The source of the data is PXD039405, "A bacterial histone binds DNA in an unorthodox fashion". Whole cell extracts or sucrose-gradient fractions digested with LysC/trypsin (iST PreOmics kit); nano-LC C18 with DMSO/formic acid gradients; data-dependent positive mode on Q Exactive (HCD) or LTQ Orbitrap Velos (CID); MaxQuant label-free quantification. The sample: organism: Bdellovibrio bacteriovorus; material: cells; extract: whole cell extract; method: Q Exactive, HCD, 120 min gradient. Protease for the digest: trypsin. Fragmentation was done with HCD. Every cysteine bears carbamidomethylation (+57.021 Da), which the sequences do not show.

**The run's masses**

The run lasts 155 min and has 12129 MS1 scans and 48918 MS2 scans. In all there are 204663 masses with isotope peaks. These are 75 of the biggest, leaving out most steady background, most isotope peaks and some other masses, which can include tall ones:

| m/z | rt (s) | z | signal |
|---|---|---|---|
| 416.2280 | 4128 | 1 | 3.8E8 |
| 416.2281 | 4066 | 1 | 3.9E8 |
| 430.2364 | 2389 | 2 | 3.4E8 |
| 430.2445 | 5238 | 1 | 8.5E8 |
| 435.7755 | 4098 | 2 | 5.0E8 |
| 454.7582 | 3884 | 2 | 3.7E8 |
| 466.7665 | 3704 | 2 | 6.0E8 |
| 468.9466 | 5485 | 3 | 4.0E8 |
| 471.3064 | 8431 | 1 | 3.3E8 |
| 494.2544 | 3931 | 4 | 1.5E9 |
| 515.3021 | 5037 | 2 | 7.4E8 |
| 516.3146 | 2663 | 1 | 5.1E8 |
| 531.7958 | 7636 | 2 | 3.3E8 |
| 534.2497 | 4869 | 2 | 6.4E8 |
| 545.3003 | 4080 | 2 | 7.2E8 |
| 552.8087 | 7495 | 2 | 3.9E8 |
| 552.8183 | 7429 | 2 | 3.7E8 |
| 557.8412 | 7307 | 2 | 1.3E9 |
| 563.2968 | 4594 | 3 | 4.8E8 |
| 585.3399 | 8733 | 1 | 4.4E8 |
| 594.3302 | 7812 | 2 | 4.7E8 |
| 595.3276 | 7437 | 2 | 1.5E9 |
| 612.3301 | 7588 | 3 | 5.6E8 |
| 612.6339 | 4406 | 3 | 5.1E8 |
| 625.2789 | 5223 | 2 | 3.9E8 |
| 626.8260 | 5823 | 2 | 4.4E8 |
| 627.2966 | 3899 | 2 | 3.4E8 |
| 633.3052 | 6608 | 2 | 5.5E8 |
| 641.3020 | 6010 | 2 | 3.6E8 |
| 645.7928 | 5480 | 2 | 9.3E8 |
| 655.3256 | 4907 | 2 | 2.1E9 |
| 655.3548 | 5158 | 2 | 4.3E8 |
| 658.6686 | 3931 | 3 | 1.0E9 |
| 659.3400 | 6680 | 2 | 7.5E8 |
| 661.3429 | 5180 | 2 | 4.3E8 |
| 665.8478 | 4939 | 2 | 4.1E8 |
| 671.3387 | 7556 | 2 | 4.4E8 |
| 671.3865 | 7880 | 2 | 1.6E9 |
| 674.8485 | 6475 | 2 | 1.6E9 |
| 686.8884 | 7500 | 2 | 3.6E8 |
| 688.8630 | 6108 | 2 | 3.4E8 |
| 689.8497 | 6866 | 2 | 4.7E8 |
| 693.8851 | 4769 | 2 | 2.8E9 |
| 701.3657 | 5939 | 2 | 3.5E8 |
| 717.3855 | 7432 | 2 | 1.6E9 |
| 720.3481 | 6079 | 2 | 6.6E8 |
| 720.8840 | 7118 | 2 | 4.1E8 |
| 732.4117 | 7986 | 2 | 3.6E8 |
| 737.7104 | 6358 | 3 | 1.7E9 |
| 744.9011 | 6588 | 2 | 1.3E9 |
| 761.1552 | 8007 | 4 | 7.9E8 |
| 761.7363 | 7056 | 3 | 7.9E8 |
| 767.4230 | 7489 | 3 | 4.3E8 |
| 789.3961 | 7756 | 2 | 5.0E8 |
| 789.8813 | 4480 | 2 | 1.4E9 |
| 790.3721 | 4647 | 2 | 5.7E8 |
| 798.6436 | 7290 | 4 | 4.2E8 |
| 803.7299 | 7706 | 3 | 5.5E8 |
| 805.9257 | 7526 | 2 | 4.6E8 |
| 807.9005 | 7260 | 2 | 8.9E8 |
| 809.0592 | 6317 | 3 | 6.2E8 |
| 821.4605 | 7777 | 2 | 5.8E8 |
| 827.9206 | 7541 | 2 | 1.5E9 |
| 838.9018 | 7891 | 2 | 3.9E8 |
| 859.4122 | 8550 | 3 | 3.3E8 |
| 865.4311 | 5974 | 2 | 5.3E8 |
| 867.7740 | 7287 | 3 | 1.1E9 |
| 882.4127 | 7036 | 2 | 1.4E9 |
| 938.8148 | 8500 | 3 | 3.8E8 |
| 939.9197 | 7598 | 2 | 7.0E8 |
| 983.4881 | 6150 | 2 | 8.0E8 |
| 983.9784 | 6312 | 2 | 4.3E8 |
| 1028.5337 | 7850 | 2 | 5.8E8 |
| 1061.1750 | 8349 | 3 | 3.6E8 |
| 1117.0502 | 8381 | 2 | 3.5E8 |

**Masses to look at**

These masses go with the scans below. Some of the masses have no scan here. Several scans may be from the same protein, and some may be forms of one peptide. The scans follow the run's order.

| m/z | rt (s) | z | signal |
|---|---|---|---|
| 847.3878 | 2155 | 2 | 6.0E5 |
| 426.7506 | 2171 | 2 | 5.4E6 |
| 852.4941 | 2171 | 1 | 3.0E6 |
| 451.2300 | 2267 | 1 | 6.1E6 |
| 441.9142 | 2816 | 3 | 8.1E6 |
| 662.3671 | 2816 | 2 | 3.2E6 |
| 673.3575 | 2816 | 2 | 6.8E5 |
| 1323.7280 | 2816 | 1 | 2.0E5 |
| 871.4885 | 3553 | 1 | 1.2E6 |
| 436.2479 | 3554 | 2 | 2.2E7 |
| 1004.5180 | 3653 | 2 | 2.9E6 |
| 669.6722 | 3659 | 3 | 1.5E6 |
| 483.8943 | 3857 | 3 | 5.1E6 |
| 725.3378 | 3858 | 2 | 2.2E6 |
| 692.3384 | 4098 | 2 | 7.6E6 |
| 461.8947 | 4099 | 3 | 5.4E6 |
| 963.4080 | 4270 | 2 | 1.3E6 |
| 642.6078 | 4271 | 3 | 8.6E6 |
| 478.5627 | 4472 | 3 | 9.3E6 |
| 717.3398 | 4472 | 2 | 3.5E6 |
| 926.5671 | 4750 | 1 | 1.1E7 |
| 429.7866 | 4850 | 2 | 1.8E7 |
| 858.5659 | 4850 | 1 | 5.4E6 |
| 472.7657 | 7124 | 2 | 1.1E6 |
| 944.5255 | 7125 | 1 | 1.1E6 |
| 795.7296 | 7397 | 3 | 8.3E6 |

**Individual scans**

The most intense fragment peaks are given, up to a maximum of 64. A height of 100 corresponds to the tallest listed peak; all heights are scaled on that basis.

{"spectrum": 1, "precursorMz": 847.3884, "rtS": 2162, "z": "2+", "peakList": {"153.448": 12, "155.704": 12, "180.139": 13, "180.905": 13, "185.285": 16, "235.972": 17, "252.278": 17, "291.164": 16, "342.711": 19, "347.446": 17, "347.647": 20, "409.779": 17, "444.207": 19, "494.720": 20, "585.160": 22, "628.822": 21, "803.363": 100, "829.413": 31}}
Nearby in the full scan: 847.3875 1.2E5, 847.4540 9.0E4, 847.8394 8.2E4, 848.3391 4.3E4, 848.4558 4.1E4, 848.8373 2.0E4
Ion assignments: nothing assigned
Hits: no confident match

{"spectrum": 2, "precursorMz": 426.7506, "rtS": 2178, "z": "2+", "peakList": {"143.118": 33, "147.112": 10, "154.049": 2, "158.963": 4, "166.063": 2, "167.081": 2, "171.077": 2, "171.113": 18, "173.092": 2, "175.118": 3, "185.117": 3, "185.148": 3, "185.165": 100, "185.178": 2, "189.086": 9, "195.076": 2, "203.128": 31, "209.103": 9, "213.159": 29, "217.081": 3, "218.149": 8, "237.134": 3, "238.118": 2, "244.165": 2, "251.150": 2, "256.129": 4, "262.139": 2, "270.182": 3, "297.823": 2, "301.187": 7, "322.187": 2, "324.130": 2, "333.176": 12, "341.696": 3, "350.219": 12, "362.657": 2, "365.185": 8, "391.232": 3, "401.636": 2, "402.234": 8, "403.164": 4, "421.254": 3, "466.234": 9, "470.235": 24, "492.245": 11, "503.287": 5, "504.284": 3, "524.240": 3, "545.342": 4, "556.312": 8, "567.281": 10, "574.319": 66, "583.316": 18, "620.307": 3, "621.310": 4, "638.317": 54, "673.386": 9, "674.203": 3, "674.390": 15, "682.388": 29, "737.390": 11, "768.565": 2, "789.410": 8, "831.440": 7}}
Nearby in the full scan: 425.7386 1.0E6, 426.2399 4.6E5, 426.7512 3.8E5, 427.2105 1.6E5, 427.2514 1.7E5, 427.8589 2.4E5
Ion assignments:
ion	m/z
a(2)	143.118
y(6)	682.388
y(4)	470.235
y(5)	583.316
b(2)	171.113
y(3)	333.176
int. VIH	350.219
y(1)	147.112
int. VIHA	421.254
y(7) 2+	391.232
y(6) 2+	341.696
b(3)	270.182
y(2)	262.139
int. HAD	324.130
int. IHA	322.187
Hits:
* AVVIHADK	99%
Protein: Superoxide dismutase [Cu-Zn] (sodC, Q6MR06)
Another precursor seems to contribute: LVATTM(ox)AK (2+, m/z 425.74): b(2) 213.159, y(2) 218.149, y(3) 365.185, y(4) 466.234, y(5) 567.281, y(6) 638.317, y(7) 737.390

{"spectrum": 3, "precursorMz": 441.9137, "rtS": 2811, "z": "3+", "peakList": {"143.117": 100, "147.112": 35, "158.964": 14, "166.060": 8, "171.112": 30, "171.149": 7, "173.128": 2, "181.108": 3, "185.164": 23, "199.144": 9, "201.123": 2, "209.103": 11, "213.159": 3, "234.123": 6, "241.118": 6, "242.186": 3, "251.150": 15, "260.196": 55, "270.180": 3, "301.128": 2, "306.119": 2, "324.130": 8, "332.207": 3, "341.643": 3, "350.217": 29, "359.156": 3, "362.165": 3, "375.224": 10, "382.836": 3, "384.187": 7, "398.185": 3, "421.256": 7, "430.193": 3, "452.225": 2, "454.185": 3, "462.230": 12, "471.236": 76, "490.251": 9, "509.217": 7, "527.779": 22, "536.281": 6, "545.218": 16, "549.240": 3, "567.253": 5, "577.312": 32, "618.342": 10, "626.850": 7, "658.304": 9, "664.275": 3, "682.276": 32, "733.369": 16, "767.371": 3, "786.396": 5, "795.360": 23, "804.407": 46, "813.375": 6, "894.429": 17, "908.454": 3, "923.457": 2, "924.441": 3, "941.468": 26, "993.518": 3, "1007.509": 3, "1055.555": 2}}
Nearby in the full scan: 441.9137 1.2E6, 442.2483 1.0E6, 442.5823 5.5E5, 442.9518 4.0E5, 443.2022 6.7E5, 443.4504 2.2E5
Compared with scan 2, the neutral mass is about 471.23 Da heavier. Shared peaks include that scan's b(2), b(3) and y(1). Shifted by that mass, divided by the ion's charge: that scan's y(2) to 733.369 (y(6) here), y(3) to 804.407 (y(7) here), y(4) to 941.468 (y(8) here), y(6) 2+ to 577.312 (y(10) 2+ here), y(7) 2+ to 626.850 (y(11) 2+ here).
Ion assignments:
ion	m/z
a(2)	143.117
y(8) 2+	471.236
y(2)	260.196
y(7)	804.407
y(1)	147.112
y(10) 2+	577.312
b(2)	171.112
int. VIH	350.217
y(8)	941.468
int. VI-CO	185.164
y(9) 2+	527.779
y(6)	733.369
int. IH	251.150
y(8)-H2O 2+	462.230
int. HA	209.103
y(3)	375.224
y(5)	618.342
int. VV	199.144
y(4)	490.251
int. HAD	324.130
y(11) 2+	626.850
int. VV-CO	171.149
int. VIHA	421.256
y(7)-H2O	786.396
int. HA-CO	181.108
int. VI	213.159
a(3)	242.186
int. ADKD	430.193
y(8)-NH3	924.441
int. DKD	359.156
b(3)	270.180
y(8)-H2O	923.457
int. HADK	452.225
Hits:
* AVVIHADKDDLK	99%
Protein: Superoxide dismutase [Cu-Zn] (sodC, Q6MR06)

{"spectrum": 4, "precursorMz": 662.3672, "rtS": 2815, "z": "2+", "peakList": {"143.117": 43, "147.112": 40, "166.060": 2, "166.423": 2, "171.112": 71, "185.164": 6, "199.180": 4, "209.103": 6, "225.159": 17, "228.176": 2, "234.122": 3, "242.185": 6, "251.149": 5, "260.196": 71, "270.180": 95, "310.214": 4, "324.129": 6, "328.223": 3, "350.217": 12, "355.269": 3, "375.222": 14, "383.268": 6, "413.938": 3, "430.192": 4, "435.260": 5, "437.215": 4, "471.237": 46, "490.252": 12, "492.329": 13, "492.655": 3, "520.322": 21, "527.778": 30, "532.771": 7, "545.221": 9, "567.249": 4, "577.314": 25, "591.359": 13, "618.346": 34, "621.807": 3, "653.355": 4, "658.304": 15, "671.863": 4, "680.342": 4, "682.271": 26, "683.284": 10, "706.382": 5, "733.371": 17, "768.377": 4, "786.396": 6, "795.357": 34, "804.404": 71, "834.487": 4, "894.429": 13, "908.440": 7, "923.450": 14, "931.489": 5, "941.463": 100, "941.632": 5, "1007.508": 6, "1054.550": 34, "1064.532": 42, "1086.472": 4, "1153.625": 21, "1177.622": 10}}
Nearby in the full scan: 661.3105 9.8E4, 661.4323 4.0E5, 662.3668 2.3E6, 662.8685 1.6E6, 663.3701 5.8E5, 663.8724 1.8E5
Same neutral mass as scan 3, in a different charge state and at about the same time. Shared peaks include that scan's y(4), y(5), y(6), y(7), y(8), y(8) 2+, y(9) 2+ and y(10) 2+.
Ion assignments:
ion	m/z
y(8)	941.463
b(3)	270.180
y(2)	260.196
y(7)	804.404
b(2)	171.112
y(8) 2+	471.237
a(2)	143.117
b(10)	1064.532
y(1)	147.112
y(5)	618.346
y(9)	1054.550
y(9) 2+	527.778
y(10) 2+	577.314
y(10)	1153.625
b(5)	520.322
y(6)	733.371
y(8)-H2O	923.450
y(3)	375.222
b(6)	591.359
a(5)	492.329
int. VIH	350.217
y(4)	490.252
b(11)	1177.622
b(10) 2+	532.771
int. HA	209.103
y(7)-H2O	786.396
int. HAD	324.129
b(4)	383.268
a(3)	242.185
b(7)	706.382
int. IH	251.149
b(9)-H2O	931.489
b(8)	834.487
int. ADKD	430.192
int. IHAD	437.215
p-H2O 2+	653.355
a(4)	355.269
Hits:
* AVVIHADKDDLK	99%
Protein: Superoxide dismutase [Cu-Zn] (sodC, Q6MR06)

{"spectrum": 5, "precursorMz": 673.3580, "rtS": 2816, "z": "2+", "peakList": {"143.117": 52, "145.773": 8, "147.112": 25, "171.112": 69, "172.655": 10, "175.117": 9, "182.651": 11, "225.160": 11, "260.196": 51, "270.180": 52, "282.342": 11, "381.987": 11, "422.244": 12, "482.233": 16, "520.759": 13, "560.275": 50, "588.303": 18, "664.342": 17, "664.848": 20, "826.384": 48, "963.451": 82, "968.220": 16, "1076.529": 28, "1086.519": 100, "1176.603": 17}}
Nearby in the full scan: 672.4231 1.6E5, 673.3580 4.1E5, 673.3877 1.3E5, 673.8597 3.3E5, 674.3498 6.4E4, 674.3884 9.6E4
Compared with scan 4, the neutral mass is about 21.98 Da heavier. The peaks in common include scan 4's b(2), b(3), y(1) and y(2). Shifted by that mass, divided by the ion's charge: scan 4's b(10) to 1086.519, y(7) to 826.384, y(8) to 963.451, y(8) 2+ to 482.233, y(9) to 1076.529.
Ion assignments:
ion	m/z
b(10)	1086.519
y(8)	963.451
b(2)	171.112
b(3)	270.180
a(2)	143.117
y(2)	260.196
y(7)	826.384
y(9)	1076.529
y(1)	147.112
p-NH3 2+	664.848
y(10) 2+	588.303
y(8) 2+	482.233
Hits:
* AVVIHADKDDLK and a sodium ion in place of a proton (+21.982 Da), position not fixed by the fragments	90%
Protein: Superoxide dismutase [Cu-Zn] (sodC, Q6MR06)

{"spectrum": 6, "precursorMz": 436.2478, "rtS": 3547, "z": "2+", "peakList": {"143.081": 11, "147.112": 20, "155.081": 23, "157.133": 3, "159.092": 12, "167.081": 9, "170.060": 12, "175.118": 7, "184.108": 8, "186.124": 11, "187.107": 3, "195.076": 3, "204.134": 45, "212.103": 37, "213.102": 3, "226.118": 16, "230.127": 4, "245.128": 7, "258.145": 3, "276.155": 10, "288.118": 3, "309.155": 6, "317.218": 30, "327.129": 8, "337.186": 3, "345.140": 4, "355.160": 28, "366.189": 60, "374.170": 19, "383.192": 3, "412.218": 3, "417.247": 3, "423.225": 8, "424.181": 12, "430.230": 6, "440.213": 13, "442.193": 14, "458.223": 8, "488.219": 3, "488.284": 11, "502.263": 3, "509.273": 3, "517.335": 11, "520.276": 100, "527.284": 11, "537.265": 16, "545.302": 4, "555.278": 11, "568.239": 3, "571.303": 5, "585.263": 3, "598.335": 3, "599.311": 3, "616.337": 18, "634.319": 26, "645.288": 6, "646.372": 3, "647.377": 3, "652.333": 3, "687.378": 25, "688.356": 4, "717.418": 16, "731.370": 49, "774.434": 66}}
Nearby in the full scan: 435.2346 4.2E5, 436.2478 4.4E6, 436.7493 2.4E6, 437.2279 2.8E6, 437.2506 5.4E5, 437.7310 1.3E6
Ion assignments:
ion	m/z
y(8)	774.434
y(2)	204.134
y(3)	317.218
b(4)	355.160
b(2)	155.081
y(1)	147.112
y(7)	717.418
b(3)	226.118
b(6)-H2O	537.265
b(5)	442.193
b(5)-H2O	424.181
b(6)	555.278
y(2)-H2O	186.124
y(5)	517.335
a(6)	527.284
int. GAES	345.140
int. AES	288.118
y(2)-NH3	187.107
y(6)	646.372
Hits:
* PGAESIIGK	99%
Protein: Superoxide dismutase [Cu-Zn] (sodC, Q6MR06)

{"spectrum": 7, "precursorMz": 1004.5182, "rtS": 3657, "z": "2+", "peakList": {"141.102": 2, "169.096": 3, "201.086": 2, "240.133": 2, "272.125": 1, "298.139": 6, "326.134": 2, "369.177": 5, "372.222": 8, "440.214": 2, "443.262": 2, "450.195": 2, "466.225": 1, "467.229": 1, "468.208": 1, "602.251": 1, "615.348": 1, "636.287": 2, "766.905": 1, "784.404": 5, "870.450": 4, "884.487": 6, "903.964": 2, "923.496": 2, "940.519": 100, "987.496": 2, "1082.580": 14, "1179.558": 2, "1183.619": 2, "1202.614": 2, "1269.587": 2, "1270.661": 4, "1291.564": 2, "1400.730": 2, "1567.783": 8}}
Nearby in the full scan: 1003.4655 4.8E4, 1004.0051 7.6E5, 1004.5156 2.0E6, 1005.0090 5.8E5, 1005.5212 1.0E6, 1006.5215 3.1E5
Ion assignments:
ion	m/z
y(11)	1082.580
y(3)	372.222
y(16)	1567.783
int. EAP	298.139
y(9)	884.487
b(4)	369.177
y(16) 2+	784.404
y(13)	1270.661
y(12)	1183.619
b(2)	201.086
y(19) 2+	903.964
int. APA	240.133
b(5)	440.214
y(4)	443.262
y(6)	615.348
b(3)	272.125
Hits:
* AEAPAPAESTPTPTATAAPQK selected as M+1	90%
Protein: Superoxide dismutase [Cu-Zn] (sodC, Q6MR06)

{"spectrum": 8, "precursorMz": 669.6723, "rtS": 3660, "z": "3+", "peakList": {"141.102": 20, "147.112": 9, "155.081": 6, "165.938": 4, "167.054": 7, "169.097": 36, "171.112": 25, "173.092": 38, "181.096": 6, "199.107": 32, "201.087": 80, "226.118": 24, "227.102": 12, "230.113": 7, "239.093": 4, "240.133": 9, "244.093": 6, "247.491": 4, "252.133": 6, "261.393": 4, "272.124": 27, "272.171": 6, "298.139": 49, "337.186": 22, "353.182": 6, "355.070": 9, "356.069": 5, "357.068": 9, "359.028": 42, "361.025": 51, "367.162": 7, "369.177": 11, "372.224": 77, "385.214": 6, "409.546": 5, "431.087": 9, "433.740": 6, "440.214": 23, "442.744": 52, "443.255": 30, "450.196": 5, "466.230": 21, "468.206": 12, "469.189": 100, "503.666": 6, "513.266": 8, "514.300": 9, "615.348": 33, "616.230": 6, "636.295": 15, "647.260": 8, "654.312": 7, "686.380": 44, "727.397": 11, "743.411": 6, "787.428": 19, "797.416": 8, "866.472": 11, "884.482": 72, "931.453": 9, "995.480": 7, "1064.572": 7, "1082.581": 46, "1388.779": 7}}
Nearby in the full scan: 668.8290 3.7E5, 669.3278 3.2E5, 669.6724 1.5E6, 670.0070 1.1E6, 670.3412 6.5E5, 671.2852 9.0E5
Ion assignments:
ion	m/z
b(2)	201.087
y(3)	372.224
y(9)	884.482
y(9) 2+	442.744
int. EAP	298.139
y(11)	1082.581
y(7)	686.380
a(2)	173.092
int. AP	169.097
y(6)	615.348
int. TP	199.107
y(4)	443.255
b(3)	272.124
int. TP-CO	171.112
int. PQ	226.118
b(5)	440.214
int. APAP	337.186
int. PAPAE	466.230
int. AP-CO	141.102
y(8)	787.428
y(9)-H2O	866.472
b(4)	369.177
y(5)	514.300
y(1)	147.112
int. APA	240.133
int. PTATAA	513.266
y(11)-H2O	1064.572
y(8)-H2O 2+	385.214
y(9)-H2O 2+	433.740
int. TP-H2O	181.096
Hits:
* AEAPAPAESTPTPTATAAPQK	99%
Protein: Superoxide dismutase [Cu-Zn] (sodC, Q6MR06)

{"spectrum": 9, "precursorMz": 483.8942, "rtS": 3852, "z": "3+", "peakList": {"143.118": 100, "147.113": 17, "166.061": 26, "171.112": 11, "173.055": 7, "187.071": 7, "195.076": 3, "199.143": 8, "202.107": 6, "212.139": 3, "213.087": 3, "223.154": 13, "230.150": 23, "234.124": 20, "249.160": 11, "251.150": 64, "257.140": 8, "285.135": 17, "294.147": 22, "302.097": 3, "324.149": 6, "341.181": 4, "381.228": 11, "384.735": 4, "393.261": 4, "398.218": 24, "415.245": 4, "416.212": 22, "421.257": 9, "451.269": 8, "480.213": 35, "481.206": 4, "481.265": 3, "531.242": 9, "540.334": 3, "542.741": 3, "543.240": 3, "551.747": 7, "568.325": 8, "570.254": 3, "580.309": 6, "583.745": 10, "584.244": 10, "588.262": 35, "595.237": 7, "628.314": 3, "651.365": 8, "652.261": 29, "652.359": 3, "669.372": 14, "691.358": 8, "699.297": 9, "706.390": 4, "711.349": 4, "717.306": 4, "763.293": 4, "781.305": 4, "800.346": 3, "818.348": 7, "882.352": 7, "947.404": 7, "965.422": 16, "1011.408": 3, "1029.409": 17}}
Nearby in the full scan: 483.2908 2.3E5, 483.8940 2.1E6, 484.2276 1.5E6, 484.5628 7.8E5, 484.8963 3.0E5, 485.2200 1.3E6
Ion assignments:
ion	m/z
a(2)	143.118
y(4)	480.213
y(6)-CH4SO	588.262
y(6)	652.261
int. IHF	398.218
y(2)-CH4SO	230.150
y(2)	294.147
y(4)-CH4SO	416.212
y(9)	1029.409
y(1)	147.113
y(9)-CH4SO	965.422
b(6)	669.372
b(2)	171.112
y(10) 2+ 13C	584.244
y(10) 2+	583.745
b(4)	421.257
y(5)-CH4SO	531.242
b(6)-H2O	651.365
b(5)	568.325
y(5)	595.237
y(8)-CH4SO	818.348
y(10)-CH4SO 2+	551.747
y(8)	882.352
a(4)	393.261
y(7)-CH4SO	717.306
y(7)	781.305
y(7)-H2O	763.293
y(9)-H2O	1011.408
int. EGD	302.097
Hits:
* GIIHFTEGDGEM(ox)K	99%
Protein: Superoxide dismutase [Cu-Zn] (sodC, Q6MR06)

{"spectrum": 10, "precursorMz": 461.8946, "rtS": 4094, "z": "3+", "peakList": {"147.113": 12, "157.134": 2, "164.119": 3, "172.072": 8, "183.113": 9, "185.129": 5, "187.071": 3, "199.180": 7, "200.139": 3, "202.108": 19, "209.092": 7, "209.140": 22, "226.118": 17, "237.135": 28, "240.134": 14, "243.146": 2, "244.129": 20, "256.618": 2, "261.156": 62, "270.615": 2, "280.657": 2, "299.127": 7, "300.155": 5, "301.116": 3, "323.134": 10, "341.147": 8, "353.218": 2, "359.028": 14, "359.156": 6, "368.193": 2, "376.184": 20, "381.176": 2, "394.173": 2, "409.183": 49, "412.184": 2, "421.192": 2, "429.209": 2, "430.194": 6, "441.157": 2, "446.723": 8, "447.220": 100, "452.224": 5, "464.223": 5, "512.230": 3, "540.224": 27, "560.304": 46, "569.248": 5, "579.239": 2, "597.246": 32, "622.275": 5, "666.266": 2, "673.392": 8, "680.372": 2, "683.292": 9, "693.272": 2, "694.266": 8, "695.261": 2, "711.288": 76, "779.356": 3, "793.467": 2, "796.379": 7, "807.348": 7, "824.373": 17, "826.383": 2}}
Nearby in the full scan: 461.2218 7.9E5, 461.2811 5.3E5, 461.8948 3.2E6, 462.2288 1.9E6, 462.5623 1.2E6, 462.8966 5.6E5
Ion assignments:
ion	m/z
y(4)	447.220
b(7)	711.288
y(2)	261.156
b(4)	409.183
y(5)	560.304
b(6)	597.246
b(2)	237.135
b(5)	540.224
a(2)	209.140
y(3)	376.184
y(2)-NH3	244.129
b(8)	824.373
y(1)	147.113
a(7)	683.292
b(7)-NH3	694.266
y(6)	673.392
int. GN	172.072
a(8)	796.379
b(6) 2+	299.127
b(8)-NH3	807.348
y(4)-NH3	430.194
y(3)-NH3	359.156
int. IA	185.129
int. IAD	300.155
a(6)	569.248
int. ADN	301.116
a(5)	512.230
int. AD	187.071
y(5) 2+	280.657
y(2)-H2O	243.146
b(5) 2+	270.615
b(6)-H2O	579.239
b(7)-H2O	693.272
y(4)-H2O	429.209
int. IA-CO	157.134
Hits:
* HVGDMGNLIADNK	99%
Protein: Superoxide dismutase [Cu-Zn] (sodC, Q6MR06)

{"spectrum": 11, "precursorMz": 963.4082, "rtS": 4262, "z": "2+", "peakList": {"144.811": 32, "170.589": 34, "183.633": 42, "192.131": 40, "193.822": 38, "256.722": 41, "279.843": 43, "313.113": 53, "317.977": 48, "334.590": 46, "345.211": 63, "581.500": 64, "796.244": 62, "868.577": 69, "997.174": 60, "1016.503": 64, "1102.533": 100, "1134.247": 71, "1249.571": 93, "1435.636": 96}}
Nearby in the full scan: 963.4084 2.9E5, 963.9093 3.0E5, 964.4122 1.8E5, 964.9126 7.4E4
Ion assignments:
ion	m/z
y(11)	1102.533
y(14)	1435.636
y(3)	345.211
Hits:
* GDCSAADFSSAGGHFNPTK	60%
* something unlisted	40%
Protein: Superoxide dismutase [Cu-Zn] (sodC, Q6MR06), if the peptide is right

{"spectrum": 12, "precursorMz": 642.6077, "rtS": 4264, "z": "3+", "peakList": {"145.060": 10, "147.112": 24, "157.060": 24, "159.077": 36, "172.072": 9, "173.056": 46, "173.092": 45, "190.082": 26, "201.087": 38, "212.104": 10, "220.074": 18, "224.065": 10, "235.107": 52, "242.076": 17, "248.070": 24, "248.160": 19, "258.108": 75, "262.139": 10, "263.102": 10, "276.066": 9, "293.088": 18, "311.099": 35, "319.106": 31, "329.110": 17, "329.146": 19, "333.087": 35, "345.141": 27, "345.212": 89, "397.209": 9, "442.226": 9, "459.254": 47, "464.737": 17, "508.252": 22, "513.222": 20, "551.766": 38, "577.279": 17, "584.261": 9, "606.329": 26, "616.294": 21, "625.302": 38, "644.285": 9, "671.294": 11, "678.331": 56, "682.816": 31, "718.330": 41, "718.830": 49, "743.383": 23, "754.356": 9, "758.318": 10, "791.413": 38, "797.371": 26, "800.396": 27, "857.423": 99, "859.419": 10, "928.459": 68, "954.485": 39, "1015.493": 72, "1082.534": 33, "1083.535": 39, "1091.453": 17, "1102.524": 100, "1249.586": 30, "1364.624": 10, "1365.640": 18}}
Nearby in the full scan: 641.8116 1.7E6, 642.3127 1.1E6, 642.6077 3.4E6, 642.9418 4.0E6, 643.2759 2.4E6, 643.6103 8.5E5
Ion assignments:
ion	m/z
y(11)	1102.524
y(8)	857.423
y(3)	345.212
int. AAD	258.108
y(10)	1015.493
y(9)	928.459
int. FS	235.107
y(14) 2+ 13C	718.830
y(4)	459.254
b(2)	173.056
y(14) 2+	718.330
y(11) 2+	551.766
y(12) 2+	625.302
int. SA	159.077
b(3)	333.087
int. CSA	319.106
y(13) 2+	682.816
y(12)	1249.586
int. SAAD	345.141
y(7)	800.396
y(16) 2+	797.371
y(5)	606.329
int. CS	248.070
y(1)	147.112
y(6)	743.383
y(10) 2+	508.252
y(12)-H2O 2+	616.294
y(2)	248.160
int. CS-CO	220.074
y(9) 2+	464.737
a(2)	145.060
int. DF	263.102
int. NP	212.104
y(13)	1364.624
int. DC	276.066
y(4)-NH3	442.226
Hits:
* GDCSAADFSSAGGHFNPTK	99%
Protein: Superoxide dismutase [Cu-Zn] (sodC, Q6MR06)

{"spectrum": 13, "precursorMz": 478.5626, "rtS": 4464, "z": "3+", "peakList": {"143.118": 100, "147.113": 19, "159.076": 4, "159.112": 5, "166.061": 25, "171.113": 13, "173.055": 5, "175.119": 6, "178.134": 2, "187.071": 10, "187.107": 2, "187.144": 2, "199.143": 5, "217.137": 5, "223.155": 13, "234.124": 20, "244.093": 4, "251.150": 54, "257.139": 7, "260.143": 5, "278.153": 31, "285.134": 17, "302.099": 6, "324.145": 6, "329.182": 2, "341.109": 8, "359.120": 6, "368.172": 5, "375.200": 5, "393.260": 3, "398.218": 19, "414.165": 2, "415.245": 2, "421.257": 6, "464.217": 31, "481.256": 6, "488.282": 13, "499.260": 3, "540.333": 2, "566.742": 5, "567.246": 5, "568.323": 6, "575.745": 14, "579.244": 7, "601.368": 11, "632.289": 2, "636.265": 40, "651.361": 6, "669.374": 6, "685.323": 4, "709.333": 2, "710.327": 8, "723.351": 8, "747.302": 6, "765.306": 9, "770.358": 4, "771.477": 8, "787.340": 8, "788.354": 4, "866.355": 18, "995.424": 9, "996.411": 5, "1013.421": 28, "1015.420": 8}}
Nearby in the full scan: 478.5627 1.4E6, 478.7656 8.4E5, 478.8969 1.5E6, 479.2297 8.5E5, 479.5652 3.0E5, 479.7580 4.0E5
Against scan 9, this peptide measures about 15.99 Da lighter. Recurring here: scan 9's b(2), b(4), b(5), b(6) and y(1). Moved by the same mass: that scan's y(2) to 278.153, y(4) to 464.217, y(5) to 579.244, y(6) to 636.265, y(7) to 765.306.
Ion assignments:
ion	m/z
a(2)	143.118
int. IH	251.150
y(6)	636.265
y(4)	464.217
y(2)	278.153
y(9)	1013.421
y(1)	147.113
int. IHF	398.218
y(8)	866.355
int. HF	285.134
y(10) 2+	575.745
b(2)	171.113
int. IH-CO	223.155
y(7)	765.306
int. HF-CO	257.139
y(5)	579.244
b(6)	669.374
b(6)-H2O	651.361
y(7)-H2O	747.302
b(5)	568.323
int. EGD	302.099
int. EGDG	359.120
b(4)	421.257
y(10)-H2O 2+ 13C	567.246
int. GD	173.055
y(2)-H2O	260.143
y(10)-H2O 2+	566.742
a(4)	393.260
y(11) 2+	632.289
Hits:
* GIIHFTEGDGEMK	99%
Protein: Superoxide dismutase [Cu-Zn] (sodC, Q6MR06)
Another precursor seems to contribute: GEGLIIAER (2+, m/z 479.27): y(1) 175.119, b(2) 187.071, b(3) 244.093, y(3) 375.200, y(4) 488.282, y(5) 601.368, y(7) 771.477

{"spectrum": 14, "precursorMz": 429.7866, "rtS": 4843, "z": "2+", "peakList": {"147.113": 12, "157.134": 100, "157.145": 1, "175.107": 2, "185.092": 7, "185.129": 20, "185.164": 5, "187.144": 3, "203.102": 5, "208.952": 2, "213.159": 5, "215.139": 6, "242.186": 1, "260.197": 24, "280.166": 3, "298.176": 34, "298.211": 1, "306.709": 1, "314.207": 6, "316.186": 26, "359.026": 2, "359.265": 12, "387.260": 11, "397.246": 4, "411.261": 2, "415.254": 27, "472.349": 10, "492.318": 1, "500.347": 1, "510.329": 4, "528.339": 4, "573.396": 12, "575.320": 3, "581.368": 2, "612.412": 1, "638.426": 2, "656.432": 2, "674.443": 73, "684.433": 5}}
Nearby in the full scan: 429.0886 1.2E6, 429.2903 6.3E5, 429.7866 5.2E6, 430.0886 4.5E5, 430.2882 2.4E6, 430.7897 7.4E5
Ion assignments:
ion	m/z
a(2)	157.134
y(6)	674.443
int. ITT-H2O	298.176
int. TTLV	415.254
int. ITT	316.186
y(2)	260.197
b(2)	185.129
y(1)	147.113
y(3)	359.265
y(5)	573.396
y(4)	472.349
int. TT-H2O	185.092
int. IT	215.139
int. TLV	314.207
int. TT	203.102
int. LV	213.159
int. LV-CO	185.164
int. IT-CO	187.144
b(6)-H2O	581.368
int. TT-CO	175.107
y(6)-H2O	656.432
y(2)-H2O	242.186
Hits:
* AITTLVIK	99%
Protein: Superoxide dismutase [Cu-Zn] (sodC, Q6MR06)

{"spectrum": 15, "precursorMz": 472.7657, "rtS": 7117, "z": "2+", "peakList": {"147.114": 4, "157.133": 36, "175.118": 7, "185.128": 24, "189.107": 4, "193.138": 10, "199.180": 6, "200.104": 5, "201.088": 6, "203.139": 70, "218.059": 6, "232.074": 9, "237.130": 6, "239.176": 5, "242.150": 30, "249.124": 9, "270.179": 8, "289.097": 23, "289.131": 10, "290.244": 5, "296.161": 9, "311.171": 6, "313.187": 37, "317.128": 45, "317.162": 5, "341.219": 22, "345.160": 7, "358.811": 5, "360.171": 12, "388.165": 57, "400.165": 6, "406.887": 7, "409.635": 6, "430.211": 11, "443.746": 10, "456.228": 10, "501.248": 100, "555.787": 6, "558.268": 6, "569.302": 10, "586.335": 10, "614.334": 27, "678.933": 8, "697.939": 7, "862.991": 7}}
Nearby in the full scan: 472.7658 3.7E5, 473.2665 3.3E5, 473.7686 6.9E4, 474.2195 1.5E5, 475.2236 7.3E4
Ion assignments:
ion	m/z
b(5)	501.248
y(2)	203.139
int. ACGV	388.165
int. CGV	317.128
y(3)-H2O	313.187
a(2)	157.133
b(6)	614.334
b(2)	185.128
int. ACG	289.097
int. VIQ	341.219
int. CGVI	430.211
a(6)	586.335
int. GVI	270.179
b(3)	345.160
a(3)	317.162
Hits:
* IACGVIQAL	95%
Protein: Superoxide dismutase [Cu-Zn] (sodC, Q6MR06)

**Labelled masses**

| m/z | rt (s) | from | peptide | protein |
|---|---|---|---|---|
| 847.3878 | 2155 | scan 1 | no label | - |
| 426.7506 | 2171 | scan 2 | AVVIHADK | sodC |
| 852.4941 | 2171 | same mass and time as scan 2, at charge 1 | AVVIHADK | sodC |
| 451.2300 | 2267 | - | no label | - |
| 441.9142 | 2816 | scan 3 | AVVIHADKDDLK | sodC |
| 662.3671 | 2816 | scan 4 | AVVIHADKDDLK | sodC |
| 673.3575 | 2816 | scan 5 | AVVIHADKDDLK with a sodium ion in place of a proton (+21.982 Da) (unlocalised) | sodC |
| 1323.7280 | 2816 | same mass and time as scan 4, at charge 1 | AVVIHADKDDLK | sodC |
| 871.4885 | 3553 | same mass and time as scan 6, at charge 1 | PGAESIIGK | sodC |
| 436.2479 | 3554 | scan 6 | PGAESIIGK | sodC |
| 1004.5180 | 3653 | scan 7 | AEAPAPAESTPTPTATAAPQK selected as M+1 | sodC |
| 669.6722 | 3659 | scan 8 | AEAPAPAESTPTPTATAAPQK | sodC |
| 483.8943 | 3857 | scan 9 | GIIHFTEGDGEM(ox)K | sodC |
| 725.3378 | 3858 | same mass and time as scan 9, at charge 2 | GIIHFTEGDGEM(ox)K | sodC |
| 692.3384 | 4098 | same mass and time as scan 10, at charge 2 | HVGDMGNLIADNK | sodC |
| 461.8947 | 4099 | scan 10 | HVGDMGNLIADNK | sodC |
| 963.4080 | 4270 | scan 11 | GDCSAADFSSAGGHFNPTK (uncertain) | sodC, if the peptide is right |
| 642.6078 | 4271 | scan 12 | GDCSAADFSSAGGHFNPTK | sodC |
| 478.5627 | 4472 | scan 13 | GIIHFTEGDGEMK | sodC |
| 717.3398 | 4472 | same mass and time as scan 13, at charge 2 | GIIHFTEGDGEMK | sodC |
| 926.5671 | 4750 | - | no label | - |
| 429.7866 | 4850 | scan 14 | AITTLVIK | sodC |
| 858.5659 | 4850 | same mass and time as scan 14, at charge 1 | AITTLVIK | sodC |
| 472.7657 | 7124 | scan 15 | IACGVIQAL | sodC |
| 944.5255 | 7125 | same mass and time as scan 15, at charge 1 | IACGVIQAL | sodC |
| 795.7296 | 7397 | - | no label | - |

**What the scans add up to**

- Scans 2, 3, 4, 5, 6, 7, 8, 9, 10, 12, 13, 14 and 15: 9 peptides of Superoxide dismutase [Cu-Zn] (sodC, Q6MR06). These scans cover residues 24-44, 59-71, 92-110, 122-134, 137-144, 150-170 and 181-189 of its 189 residues. Scan 11 may belong here too.